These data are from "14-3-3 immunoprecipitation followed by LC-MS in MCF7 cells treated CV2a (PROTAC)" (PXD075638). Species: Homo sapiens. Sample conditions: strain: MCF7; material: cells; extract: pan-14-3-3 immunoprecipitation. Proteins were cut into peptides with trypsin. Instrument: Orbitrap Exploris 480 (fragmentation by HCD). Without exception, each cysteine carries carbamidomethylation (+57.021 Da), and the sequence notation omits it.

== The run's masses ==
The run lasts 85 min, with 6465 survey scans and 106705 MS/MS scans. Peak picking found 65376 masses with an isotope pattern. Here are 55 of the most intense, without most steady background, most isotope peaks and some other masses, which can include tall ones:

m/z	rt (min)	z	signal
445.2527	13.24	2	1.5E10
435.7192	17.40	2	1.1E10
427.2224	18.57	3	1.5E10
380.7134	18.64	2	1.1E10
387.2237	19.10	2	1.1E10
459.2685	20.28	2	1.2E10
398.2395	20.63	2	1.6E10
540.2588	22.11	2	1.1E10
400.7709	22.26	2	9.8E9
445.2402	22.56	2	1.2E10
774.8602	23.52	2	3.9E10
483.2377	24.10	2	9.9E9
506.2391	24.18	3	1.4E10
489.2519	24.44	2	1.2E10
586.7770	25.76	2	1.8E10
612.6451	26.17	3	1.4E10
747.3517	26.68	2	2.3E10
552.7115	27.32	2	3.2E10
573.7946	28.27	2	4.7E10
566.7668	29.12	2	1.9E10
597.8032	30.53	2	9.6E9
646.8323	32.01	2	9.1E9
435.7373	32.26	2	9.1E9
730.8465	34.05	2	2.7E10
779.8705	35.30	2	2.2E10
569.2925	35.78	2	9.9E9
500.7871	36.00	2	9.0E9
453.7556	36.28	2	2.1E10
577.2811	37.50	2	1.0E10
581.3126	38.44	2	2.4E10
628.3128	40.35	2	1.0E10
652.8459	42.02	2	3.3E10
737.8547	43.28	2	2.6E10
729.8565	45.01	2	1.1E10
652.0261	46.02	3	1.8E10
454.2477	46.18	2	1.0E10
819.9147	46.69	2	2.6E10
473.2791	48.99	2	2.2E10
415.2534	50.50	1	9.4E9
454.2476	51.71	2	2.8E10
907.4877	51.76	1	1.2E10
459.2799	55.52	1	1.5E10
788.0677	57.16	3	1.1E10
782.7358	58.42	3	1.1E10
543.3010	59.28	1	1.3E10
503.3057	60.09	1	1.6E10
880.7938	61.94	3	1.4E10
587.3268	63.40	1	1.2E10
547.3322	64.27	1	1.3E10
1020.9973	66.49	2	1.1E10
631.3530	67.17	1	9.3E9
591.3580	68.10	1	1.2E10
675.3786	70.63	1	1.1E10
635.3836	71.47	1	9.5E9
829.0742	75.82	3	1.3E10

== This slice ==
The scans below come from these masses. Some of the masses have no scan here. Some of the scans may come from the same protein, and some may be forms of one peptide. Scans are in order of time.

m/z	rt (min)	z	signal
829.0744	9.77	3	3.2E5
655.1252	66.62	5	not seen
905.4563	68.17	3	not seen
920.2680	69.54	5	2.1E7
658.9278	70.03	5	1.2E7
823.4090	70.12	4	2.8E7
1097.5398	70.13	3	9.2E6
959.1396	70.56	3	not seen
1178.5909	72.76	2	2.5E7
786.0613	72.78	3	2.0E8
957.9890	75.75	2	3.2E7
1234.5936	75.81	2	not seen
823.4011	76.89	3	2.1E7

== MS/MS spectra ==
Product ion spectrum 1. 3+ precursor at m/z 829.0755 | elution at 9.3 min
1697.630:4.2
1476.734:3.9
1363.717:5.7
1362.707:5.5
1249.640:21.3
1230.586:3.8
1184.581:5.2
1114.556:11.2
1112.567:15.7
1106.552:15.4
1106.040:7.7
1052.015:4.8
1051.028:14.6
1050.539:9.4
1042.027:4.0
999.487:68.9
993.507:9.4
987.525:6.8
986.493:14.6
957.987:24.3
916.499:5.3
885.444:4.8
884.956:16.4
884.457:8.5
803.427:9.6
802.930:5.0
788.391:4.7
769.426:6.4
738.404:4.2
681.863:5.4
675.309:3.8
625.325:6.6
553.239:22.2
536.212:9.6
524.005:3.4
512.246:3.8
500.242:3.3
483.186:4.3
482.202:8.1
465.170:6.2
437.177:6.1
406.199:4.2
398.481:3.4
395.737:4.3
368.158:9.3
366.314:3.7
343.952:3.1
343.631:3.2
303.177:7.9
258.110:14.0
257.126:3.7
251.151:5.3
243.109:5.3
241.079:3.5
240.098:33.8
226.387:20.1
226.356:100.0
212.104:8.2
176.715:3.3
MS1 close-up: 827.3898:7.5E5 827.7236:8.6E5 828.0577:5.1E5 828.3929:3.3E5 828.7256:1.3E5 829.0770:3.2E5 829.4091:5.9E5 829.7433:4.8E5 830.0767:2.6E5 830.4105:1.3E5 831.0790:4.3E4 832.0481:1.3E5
Leading candidate: EQQNAFYEILHLPNLNEEQR
Match probability: 0.99
Protein: Immunoglobulin G-binding protein A (spa, P38507, Staphylococcus aureus), a common contaminant
Explained peaks:
- int. PN, 212.104
- b2-H2O, 240.098
- b2-NH3, 241.079
- int. QN, 243.109
- int. LH, 251.151
- int. QQ, 257.126
- b2, 258.110
- y2, 303.177
- b3-H2O, 368.158
- int. YEI, 406.199
- b4-H2O, 482.202
- b4-NH3, 483.186
- y8++, 500.242
- b5-H2O, 553.239
- y10++, 625.325
- y5, 675.309
- y11++, 681.863
- y12++, 738.404
- y6, 788.391
- y13++, 802.930
- y13++ iso1, 803.427
- y14++, 884.457
- y14++ iso1, 884.956
- y15++, 957.987
- y16++, 993.507
- y8, 999.487
- y17-NH3++, 1042.027
- y17++, 1050.539
- y18-NH3++, 1106.040
- y18-NH3++ iso1, 1106.552
- y9, 1112.567
- y18++, 1114.556
- y10, 1249.640
- y11, 1362.707
- y11 iso1, 1363.717

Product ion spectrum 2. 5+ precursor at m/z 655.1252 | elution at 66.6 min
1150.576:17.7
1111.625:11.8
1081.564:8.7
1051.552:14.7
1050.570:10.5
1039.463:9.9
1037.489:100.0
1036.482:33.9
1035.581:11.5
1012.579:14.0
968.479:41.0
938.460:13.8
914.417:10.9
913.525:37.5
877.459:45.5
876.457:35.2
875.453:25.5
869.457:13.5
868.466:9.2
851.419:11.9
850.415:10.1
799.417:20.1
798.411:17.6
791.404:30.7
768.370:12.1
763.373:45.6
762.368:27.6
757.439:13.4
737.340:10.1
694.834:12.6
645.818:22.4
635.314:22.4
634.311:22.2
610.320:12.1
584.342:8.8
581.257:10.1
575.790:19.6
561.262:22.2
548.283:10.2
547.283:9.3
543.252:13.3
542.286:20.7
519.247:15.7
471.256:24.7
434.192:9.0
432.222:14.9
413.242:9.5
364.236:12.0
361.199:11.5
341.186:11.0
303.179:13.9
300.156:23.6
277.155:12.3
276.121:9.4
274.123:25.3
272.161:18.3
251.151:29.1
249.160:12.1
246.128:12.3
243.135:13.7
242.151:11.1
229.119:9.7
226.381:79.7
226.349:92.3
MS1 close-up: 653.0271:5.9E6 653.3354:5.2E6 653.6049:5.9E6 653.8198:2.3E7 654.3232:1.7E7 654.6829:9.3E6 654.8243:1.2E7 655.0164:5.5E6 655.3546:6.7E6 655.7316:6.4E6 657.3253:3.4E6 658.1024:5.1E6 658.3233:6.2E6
Leading candidate: ADNKFNKEQQNAFYEILHLPNLT[Dehydrated]EEQR
Match probability: 0.30
Also possible: ADNKFNKEQQNAFYEILHLPNLTE[Dehydrated]EQR (0.05); anything else (0.65)
The doubt is over which residue is modified.
Protein: Immunoglobulin G-binding protein A (spa, P38507, Staphylococcus aureus), a common contaminant, if the peptide is right
Explained peaks for the first candidate:
- y2, 303.179
- y3, 432.222
- y4-H2O, 543.252
- y4, 561.262
- b12++, 694.834
- b13++, 768.370
- b15++, 914.417
- y8, 968.479
- y9, 1081.564

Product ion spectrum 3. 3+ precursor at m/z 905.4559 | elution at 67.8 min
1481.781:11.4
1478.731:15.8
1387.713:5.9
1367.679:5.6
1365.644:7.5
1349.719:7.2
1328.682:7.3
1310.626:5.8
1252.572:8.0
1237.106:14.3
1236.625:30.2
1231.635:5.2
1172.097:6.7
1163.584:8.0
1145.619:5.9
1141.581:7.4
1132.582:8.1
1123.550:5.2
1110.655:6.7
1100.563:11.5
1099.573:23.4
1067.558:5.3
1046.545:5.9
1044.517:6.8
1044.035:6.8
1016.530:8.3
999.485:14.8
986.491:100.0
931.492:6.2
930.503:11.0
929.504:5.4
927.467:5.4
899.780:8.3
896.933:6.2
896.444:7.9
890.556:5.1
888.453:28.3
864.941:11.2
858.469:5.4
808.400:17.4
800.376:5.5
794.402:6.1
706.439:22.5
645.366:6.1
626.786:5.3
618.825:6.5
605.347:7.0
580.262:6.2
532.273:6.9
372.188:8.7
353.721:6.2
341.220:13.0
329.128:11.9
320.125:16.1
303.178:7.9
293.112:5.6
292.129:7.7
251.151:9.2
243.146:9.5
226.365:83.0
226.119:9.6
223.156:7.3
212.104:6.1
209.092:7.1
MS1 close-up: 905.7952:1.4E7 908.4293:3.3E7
Leading candidate: NKEQQNAFYEILHLPNLTEEQR
Match probability: 0.90
Protein: Immunoglobulin G-binding protein A (spa, P38507, Staphylococcus aureus), a common contaminant
Explained peaks:
- b2-NH3, 226.119
- b2, 243.146
- y2, 303.178
- b3, 372.188
- y10++, 618.825
- b10++, 626.786
- b13++, 808.400
- b14++, 864.941
- prec-NH3+++, 899.780
- y8, 986.491
- y17++, 1044.035
- y9, 1099.573
- y19-NH3++, 1163.584
- y19++, 1172.097
- y10, 1236.625
- b10, 1252.572
- y11, 1349.719
- b11, 1365.644
- b12, 1478.731

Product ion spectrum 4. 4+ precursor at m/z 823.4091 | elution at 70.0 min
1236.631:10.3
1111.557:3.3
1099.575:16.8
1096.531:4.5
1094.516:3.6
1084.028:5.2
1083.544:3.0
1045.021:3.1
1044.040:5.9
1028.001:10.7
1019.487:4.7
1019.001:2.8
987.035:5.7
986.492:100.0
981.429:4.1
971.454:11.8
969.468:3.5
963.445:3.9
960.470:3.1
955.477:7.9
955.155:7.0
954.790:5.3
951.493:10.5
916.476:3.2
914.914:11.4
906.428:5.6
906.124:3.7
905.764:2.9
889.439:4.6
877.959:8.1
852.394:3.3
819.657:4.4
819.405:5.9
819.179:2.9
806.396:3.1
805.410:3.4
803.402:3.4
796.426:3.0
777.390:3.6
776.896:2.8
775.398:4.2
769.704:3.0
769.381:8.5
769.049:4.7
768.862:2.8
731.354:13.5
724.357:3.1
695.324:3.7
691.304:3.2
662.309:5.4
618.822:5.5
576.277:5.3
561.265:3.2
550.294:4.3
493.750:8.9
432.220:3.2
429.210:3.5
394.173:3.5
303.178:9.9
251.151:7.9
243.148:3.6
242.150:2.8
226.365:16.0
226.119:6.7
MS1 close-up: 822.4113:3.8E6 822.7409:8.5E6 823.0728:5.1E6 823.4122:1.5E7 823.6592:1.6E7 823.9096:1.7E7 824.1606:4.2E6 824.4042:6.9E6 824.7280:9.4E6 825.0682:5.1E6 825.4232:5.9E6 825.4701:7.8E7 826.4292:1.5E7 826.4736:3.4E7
Relative to scan 3, this peptide measures about 576.26 Da heavier. The peaks in common include scan 3's y2, y8, y9, y10, y10++ and y17++. Shifted by that mass, divided by the ion's charge: scan 3's b2 to 819.405 (b7 here), b10++ to 914.914 (b15++ here), b13++ to 1096.531 (b18++ here).
Leading candidate: ADNKFN[Deamidated]KEQQNAFYEILHLPNLTEEQR
Match probability: 0.95
Protein: Immunoglobulin G-binding protein A (spa, P38507, Staphylococcus aureus), a common contaminant
Explained peaks:
- int. LH, 251.151
- y2, 303.178
- b4, 429.210
- y3, 432.220
- y8++, 493.750
- y9++, 550.294
- y4, 561.265
- b5, 576.277
- y10++, 618.822
- y5, 662.309
- b6, 691.304
- b12++, 695.324
- b18+++, 731.354
- b13++, 768.862
- b19+++, 769.049
- b19+++ iso1, 769.381
- y6, 775.398
- y25++++, 776.896
- y13++, 796.426
- b7, 819.405
- y14++, 877.959
- y7, 889.439
- b15++, 914.914
- y15++, 951.493
- y8-NH3, 969.468
- b16++, 971.454
- y8, 986.492
- b17-H2O++, 1019.001
- b17-NH3++, 1019.487
- b17++, 1028.001
- y17++, 1044.040
- b18++, 1096.531
- y9, 1099.575
- y10, 1236.631

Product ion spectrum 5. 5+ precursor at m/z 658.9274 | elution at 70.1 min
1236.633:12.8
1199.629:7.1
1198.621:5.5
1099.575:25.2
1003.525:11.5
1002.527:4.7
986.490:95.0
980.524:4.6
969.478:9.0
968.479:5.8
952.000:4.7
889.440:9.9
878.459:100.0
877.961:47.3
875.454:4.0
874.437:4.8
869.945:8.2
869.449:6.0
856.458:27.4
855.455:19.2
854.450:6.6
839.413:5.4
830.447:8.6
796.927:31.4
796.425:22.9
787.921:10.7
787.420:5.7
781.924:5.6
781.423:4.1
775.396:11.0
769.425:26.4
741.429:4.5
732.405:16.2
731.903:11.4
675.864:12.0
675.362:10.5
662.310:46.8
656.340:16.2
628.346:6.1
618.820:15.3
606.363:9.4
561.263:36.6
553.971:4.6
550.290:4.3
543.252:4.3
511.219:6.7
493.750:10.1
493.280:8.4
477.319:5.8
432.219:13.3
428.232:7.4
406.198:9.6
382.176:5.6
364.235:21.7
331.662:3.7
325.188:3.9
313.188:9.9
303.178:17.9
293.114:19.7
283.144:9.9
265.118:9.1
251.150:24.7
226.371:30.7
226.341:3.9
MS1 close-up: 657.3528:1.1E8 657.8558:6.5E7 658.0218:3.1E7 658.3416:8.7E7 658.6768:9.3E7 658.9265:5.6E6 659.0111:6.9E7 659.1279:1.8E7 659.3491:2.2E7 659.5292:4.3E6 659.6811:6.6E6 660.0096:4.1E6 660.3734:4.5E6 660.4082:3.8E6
Leading candidate: ADNKFNKEQQN[Deamidated]AFYEILHLPNLTEEQR
Match probability: 0.35
Also possible: ADN[Deamidated]KFNKEQQNAFYEILHLPNLTEEQR (0.20); ADNKFN[Deamidated]KEQQNAFYEILHLPNLTEEQR (0.20); ADNKFNKEQQ[Deamidated]NAFYEILHLPNLTEEQR (0.05); anything else (0.20)
The doubt is over which residue is modified.
Protein: Immunoglobulin G-binding protein A (spa, P38507, Staphylococcus aureus), a common contaminant
Explained peaks for the first candidate:
- int. LH, 251.150
- int. YE-CO, 265.118
- int. YE, 293.114
- y2, 303.178
- int. LPN, 325.188
- y5++, 331.662
- int. ILH, 364.235
- int. AFY, 382.176
- int. YEI, 406.198
- y3, 432.219
- int. ILHL, 477.319
- int. EILH, 493.280
- y8++, 493.750
- int. AFYE, 511.219
- y4-H2O, 543.252
- y9++, 550.290
- y4, 561.263
- y10++, 618.820
- y5, 662.310
- y11++, 675.362
- y11++ iso1, 675.864
- y12++, 731.903
- y12++ iso1, 732.405
- y6, 775.396
- y13-H2O++, 787.420
- y13-NH3++, 787.921
- y13++, 796.425
- y13++ iso1, 796.927
- b21+++, 839.413
- y14-NH3++, 869.449
- y14-NH3++ iso1, 869.945
- y14++, 877.961
- y7, 889.440
- y8-H2O, 968.479
- y8, 986.490
- y9, 1099.575
- y10, 1236.633

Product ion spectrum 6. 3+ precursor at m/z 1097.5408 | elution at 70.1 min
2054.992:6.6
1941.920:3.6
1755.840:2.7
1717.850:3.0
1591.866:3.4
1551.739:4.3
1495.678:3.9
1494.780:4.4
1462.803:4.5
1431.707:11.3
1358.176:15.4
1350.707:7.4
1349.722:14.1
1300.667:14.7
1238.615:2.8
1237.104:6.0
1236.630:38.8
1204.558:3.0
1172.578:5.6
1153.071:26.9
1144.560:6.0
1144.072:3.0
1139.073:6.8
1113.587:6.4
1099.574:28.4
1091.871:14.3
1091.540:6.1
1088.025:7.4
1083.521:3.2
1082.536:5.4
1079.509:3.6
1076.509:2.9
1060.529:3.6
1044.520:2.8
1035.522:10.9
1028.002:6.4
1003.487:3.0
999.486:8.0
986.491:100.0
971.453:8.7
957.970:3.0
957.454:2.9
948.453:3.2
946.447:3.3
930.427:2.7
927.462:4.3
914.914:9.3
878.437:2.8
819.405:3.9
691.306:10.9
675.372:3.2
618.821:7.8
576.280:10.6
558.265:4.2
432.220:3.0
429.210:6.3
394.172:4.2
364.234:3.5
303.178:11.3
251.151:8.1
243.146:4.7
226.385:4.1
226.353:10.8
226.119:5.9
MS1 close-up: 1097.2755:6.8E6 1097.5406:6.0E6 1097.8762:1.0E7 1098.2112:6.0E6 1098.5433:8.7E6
Same neutral mass as scan 4, in a different charge state and at about the same time. Recurring here: scan 4's b16++, b17++, y2, y3, y8, y9, y10 and y10++.
Leading candidate: ADNKFN[Deamidated]KEQQNAFYEILHLPNLTEEQR
Match probability: 0.99
Protein: Immunoglobulin G-binding protein A (spa, P38507, Staphylococcus aureus), a common contaminant
Explained peaks:
- int. NK, 243.146
- int. LH, 251.151
- y2, 303.178
- int. ILH, 364.234
- b4, 429.210
- y3, 432.220
- b5-H2O, 558.265
- b5, 576.280
- y10++, 618.821
- y11++, 675.372
- b6, 691.306
- b7, 819.405
- b15++, 914.914
- b8-H2O, 930.427
- b8, 948.453
- b16++, 971.453
- y8, 986.491
- b17++, 1028.002
- y17-NH3++, 1035.522
- b9, 1076.509
- y9-NH3, 1082.536
- b18-NH3++, 1088.025
- prec-H2O+++, 1091.540
- prec-NH3+++, 1091.871
- y9, 1099.574
- b19-H2O++, 1144.072
- b19-NH3++, 1144.560
- b19++, 1153.071
- b10, 1204.558
- y10, 1236.630
- y21++, 1300.667
- y11, 1349.722
- y22++, 1358.176
- y23++, 1431.707
- y12, 1462.803
- y13, 1591.866
- b16, 1941.920
- b17, 2054.992

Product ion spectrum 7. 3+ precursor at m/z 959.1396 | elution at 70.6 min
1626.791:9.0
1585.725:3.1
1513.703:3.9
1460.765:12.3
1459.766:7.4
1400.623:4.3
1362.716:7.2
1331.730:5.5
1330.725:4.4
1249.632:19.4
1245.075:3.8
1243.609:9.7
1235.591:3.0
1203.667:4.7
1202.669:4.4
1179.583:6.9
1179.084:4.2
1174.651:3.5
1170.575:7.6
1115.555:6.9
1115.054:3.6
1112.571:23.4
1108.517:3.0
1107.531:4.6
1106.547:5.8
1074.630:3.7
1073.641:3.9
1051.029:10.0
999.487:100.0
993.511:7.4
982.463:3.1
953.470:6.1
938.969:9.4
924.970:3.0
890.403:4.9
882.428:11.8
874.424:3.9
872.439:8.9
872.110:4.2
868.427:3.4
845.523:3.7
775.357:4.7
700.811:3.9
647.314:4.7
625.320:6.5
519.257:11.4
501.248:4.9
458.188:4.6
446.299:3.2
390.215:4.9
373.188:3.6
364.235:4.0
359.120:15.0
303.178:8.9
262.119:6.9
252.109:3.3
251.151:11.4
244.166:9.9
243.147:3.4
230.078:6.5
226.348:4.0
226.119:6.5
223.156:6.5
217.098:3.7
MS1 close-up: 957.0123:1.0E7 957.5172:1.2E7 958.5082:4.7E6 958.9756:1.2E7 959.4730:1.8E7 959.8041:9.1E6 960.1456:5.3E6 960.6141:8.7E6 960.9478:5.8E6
Compared with scan 1, this peptide measures about 390.19 Da heavier. Shared peaks include that scan's y2, y8, y9, y10, y10++, y11 and y16++.
Leading candidate: FNKEQQN[Deamidated]AFYEILHLPNLNEEQR
Match probability: 0.98
Protein: Immunoglobulin G-binding protein A (spa, P38507, Staphylococcus aureus), a common contaminant
Explained peaks:
- int. LH-CO, 223.156
- int. NK, 243.147
- int. LH, 251.151
- b2, 262.119
- y2, 303.178
- int. ILH, 364.235
- b3-NH3, 373.188
- b3, 390.215
- b4-H2O, 501.248
- b4, 519.257
- y10++, 625.320
- b5, 647.314
- b11++, 700.811
- y21+++, 872.110
- y21+++ iso1, 872.439
- b14++, 882.428
- b7, 890.403
- b15++, 938.969
- prec-NH3+++, 953.470
- y8-NH3, 982.463
- y16++, 993.511
- y8, 999.487
- y17++, 1051.029
- y18-NH3++, 1106.547
- b9, 1108.517
- y9, 1112.571
- y18++, 1115.054
- y18++ iso1, 1115.555
- y19-NH3++, 1170.575
- y19++, 1179.084
- y19++ iso1, 1179.583
- y20++, 1243.609
- y10, 1249.632
- y11, 1362.716
- b11, 1400.623
- b12, 1513.703
- b13, 1626.791

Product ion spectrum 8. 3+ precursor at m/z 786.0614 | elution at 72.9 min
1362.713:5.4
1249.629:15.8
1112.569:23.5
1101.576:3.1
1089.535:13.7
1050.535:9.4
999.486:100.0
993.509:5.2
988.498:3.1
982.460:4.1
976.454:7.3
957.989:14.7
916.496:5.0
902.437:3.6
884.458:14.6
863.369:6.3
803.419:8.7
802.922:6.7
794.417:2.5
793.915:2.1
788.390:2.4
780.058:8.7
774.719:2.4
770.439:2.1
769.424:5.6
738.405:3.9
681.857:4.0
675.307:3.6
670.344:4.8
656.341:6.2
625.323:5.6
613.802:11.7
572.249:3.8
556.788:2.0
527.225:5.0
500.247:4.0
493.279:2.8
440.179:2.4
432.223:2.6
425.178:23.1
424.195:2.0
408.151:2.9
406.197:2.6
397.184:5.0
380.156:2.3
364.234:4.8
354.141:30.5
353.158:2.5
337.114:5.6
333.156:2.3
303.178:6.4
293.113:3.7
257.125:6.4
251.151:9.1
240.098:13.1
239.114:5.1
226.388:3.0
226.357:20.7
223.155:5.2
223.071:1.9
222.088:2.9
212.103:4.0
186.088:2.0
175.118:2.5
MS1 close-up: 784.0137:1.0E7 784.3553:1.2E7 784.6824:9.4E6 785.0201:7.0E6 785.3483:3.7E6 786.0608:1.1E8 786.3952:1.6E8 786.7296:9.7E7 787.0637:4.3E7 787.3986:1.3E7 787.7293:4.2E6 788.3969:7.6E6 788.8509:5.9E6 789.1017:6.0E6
Compared with scan 1, the neutral mass is about 129.04 Da lighter. Shared peaks include that scan's y11, y11++, y12++, y13++, y14++, y15++, y16++ and y17++.
Leading candidate: QQNAFYEILHLPNLNEEQR
Match probability: 0.99
Protein: Immunoglobulin G-binding protein A (spa, P38507, Staphylococcus aureus), a common contaminant
Explained peaks:
- y1, 175.118
- int. NA, 186.088
- int. PN, 212.103
- int. LH-CO, 223.155
- b2-H2O, 239.114
- b2-NH3, 240.098
- int. LH, 251.151
- b2, 257.125
- int. YE, 293.113
- y2, 303.178
- int. NAF, 333.156
- b3-H2O, 353.158
- b3-NH3, 354.141
- int. ILH, 364.234
- int. YEI, 406.197
- b4-H2O, 424.195
- b4-NH3, 425.178
- y3, 432.223
- int. FYE, 440.179
- int. EILH, 493.279
- y8++, 500.247
- y9++, 556.788
- b5-NH3, 572.249
- b10-H2O++, 613.802
- y10++, 625.323
- b11-H2O++, 670.344
- y5, 675.307
- y11++, 681.857
- y12++, 738.405
- prec-H2O+++, 780.058
- y6, 788.390
- y13-H2O++, 793.915
- y13-NH3++, 794.417
- y13++, 802.922
- y13++ iso1, 803.419
- b7-H2O, 863.369
- y14++, 884.458
- y7, 902.437
- y15++, 957.989
- b8-H2O, 976.454
- y8-NH3, 982.460
- y16++, 993.509
- y8, 999.486
- y17++, 1050.535
- b9-H2O, 1089.535
- y9, 1112.569
- y10, 1249.629
- y11, 1362.713

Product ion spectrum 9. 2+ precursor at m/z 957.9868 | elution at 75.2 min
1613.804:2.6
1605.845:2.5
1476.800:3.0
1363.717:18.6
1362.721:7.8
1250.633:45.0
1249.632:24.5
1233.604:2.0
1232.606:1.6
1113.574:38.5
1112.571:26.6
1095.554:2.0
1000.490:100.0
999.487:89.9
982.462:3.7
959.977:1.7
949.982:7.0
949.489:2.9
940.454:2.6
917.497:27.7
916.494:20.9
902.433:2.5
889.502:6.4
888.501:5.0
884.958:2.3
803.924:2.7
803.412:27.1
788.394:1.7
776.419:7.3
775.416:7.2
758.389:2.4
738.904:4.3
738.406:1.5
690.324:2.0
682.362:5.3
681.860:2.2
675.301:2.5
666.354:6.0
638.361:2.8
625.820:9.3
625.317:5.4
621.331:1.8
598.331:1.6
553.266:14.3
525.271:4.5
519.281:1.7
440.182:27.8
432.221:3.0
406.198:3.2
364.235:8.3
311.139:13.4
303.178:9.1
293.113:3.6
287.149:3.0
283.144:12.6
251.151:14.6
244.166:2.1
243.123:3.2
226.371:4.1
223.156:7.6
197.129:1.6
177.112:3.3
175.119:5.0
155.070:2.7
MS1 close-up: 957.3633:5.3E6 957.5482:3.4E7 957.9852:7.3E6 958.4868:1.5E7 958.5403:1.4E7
Compared with scan 8, this peptide measures about 441.20 Da lighter. Shared peaks include scan 8's y7, y8, y9, y10, y10++, y11, y11++ and y12++.
Leading candidate: FYEILHLPNLNEEQR
Match probability: 0.99
Protein: Immunoglobulin G-binding protein A (spa, P38507, Staphylococcus aureus), a common contaminant
Explained peaks:
- y1, 175.119
- int. LH-CO, 223.156
- int. LH, 251.151
- a2, 283.144
- int. YE, 293.113
- y2, 303.178
- b2, 311.139
- int. ILH, 364.235
- int. YEI, 406.198
- y3, 432.221
- b3, 440.182
- int. YEIL, 519.281
- a4, 525.271
- b4, 553.266
- y10++, 625.317
- b5, 666.354
- y5, 675.301
- y11++, 681.860
- y12++, 738.406
- a6, 775.416
- a6 iso1, 776.419
- y6, 788.394
- b6, 803.412
- a7, 888.501
- y7, 902.433
- b7, 916.494
- y8-NH3, 982.462
- y8, 999.487
- y8 iso1, 1000.490
- y9-NH3, 1095.554
- y9, 1112.571
- y10-NH3, 1232.606
- y10-NH3 iso1, 1233.604
- y10, 1249.632
- y11, 1362.721

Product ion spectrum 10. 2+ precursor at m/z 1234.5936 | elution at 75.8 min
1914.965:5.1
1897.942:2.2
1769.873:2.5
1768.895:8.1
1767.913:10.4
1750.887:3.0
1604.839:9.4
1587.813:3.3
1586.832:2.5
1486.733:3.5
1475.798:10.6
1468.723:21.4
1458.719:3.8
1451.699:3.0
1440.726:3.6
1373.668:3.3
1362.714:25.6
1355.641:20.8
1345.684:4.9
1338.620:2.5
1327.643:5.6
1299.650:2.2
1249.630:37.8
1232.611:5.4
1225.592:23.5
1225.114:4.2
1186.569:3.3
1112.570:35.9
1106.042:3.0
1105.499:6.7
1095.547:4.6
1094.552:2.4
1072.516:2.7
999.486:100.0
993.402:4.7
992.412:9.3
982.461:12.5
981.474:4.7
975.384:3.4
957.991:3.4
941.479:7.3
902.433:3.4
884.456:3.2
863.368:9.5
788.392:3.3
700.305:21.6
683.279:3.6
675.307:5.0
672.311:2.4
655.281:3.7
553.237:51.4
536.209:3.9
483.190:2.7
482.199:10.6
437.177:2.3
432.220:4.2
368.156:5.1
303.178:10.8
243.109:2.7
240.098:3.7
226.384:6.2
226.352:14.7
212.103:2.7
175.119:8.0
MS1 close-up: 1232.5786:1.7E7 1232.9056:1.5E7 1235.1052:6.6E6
Leading candidate: unidentified

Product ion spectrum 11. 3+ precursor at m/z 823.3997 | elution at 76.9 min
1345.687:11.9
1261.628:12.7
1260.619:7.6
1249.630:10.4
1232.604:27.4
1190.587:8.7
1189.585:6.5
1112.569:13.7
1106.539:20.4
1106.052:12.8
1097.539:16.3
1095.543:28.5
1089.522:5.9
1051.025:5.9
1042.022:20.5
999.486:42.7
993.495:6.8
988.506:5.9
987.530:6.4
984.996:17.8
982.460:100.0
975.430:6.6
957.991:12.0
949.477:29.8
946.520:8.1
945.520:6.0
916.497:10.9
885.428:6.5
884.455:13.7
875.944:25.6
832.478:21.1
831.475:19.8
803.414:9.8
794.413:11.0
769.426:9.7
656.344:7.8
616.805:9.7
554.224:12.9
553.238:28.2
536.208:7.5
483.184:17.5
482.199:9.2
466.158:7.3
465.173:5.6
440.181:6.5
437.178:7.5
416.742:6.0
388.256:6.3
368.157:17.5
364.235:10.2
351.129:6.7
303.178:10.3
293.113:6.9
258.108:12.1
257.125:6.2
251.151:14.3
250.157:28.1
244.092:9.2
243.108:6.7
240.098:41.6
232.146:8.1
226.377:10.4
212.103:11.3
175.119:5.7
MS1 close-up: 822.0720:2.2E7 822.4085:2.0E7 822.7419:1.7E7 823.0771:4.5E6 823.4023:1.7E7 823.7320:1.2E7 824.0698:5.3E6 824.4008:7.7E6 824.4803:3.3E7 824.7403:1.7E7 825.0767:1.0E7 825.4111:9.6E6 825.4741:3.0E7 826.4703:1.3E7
Leading candidate: no reliable match

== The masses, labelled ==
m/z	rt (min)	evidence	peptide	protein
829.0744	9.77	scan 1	EQQNAFYEILHLPNLNEEQR	spa of Staphylococcus aureus, a contaminant
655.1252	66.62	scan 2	ADNKFNKEQQNAFYEILHLPNLT[Dehydrated]EEQR (only a guess)	spa of Staphylococcus aureus, a contaminant, if the peptide is right
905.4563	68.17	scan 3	NKEQQNAFYEILHLPNLTEEQR	spa of Staphylococcus aureus, a contaminant
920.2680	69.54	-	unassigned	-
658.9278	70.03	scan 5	ADNKFNKEQQN[Deamidated]AFYEILHLPNLTEEQR (site uncertain)	spa of Staphylococcus aureus, a contaminant
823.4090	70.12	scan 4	ADNKFN[Deamidated]KEQQNAFYEILHLPNLTEEQR	spa of Staphylococcus aureus, a contaminant
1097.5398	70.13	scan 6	ADNKFN[Deamidated]KEQQNAFYEILHLPNLTEEQR	spa of Staphylococcus aureus, a contaminant
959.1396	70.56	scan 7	FNKEQQN[Deamidated]AFYEILHLPNLNEEQR	spa of Staphylococcus aureus, a contaminant
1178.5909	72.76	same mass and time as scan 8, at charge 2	QQNAFYEILHLPNLNEEQR	spa of Staphylococcus aureus, a contaminant
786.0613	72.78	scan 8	QQNAFYEILHLPNLNEEQR	spa of Staphylococcus aureus, a contaminant
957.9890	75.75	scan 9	FYEILHLPNLNEEQR	spa of Staphylococcus aureus, a contaminant
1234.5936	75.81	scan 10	unassigned	-
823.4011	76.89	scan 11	unassigned	-

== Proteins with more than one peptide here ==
- Scans 1, 3, 4, 5, 6, 7, 8 and 9: 6 peptides of Immunoglobulin G-binding protein A (spa, P38507, Staphylococcus aureus), a common contaminant. These scans cover residues 216-238 and 270-296 of its 508 residues. Scan 2 may belong here too.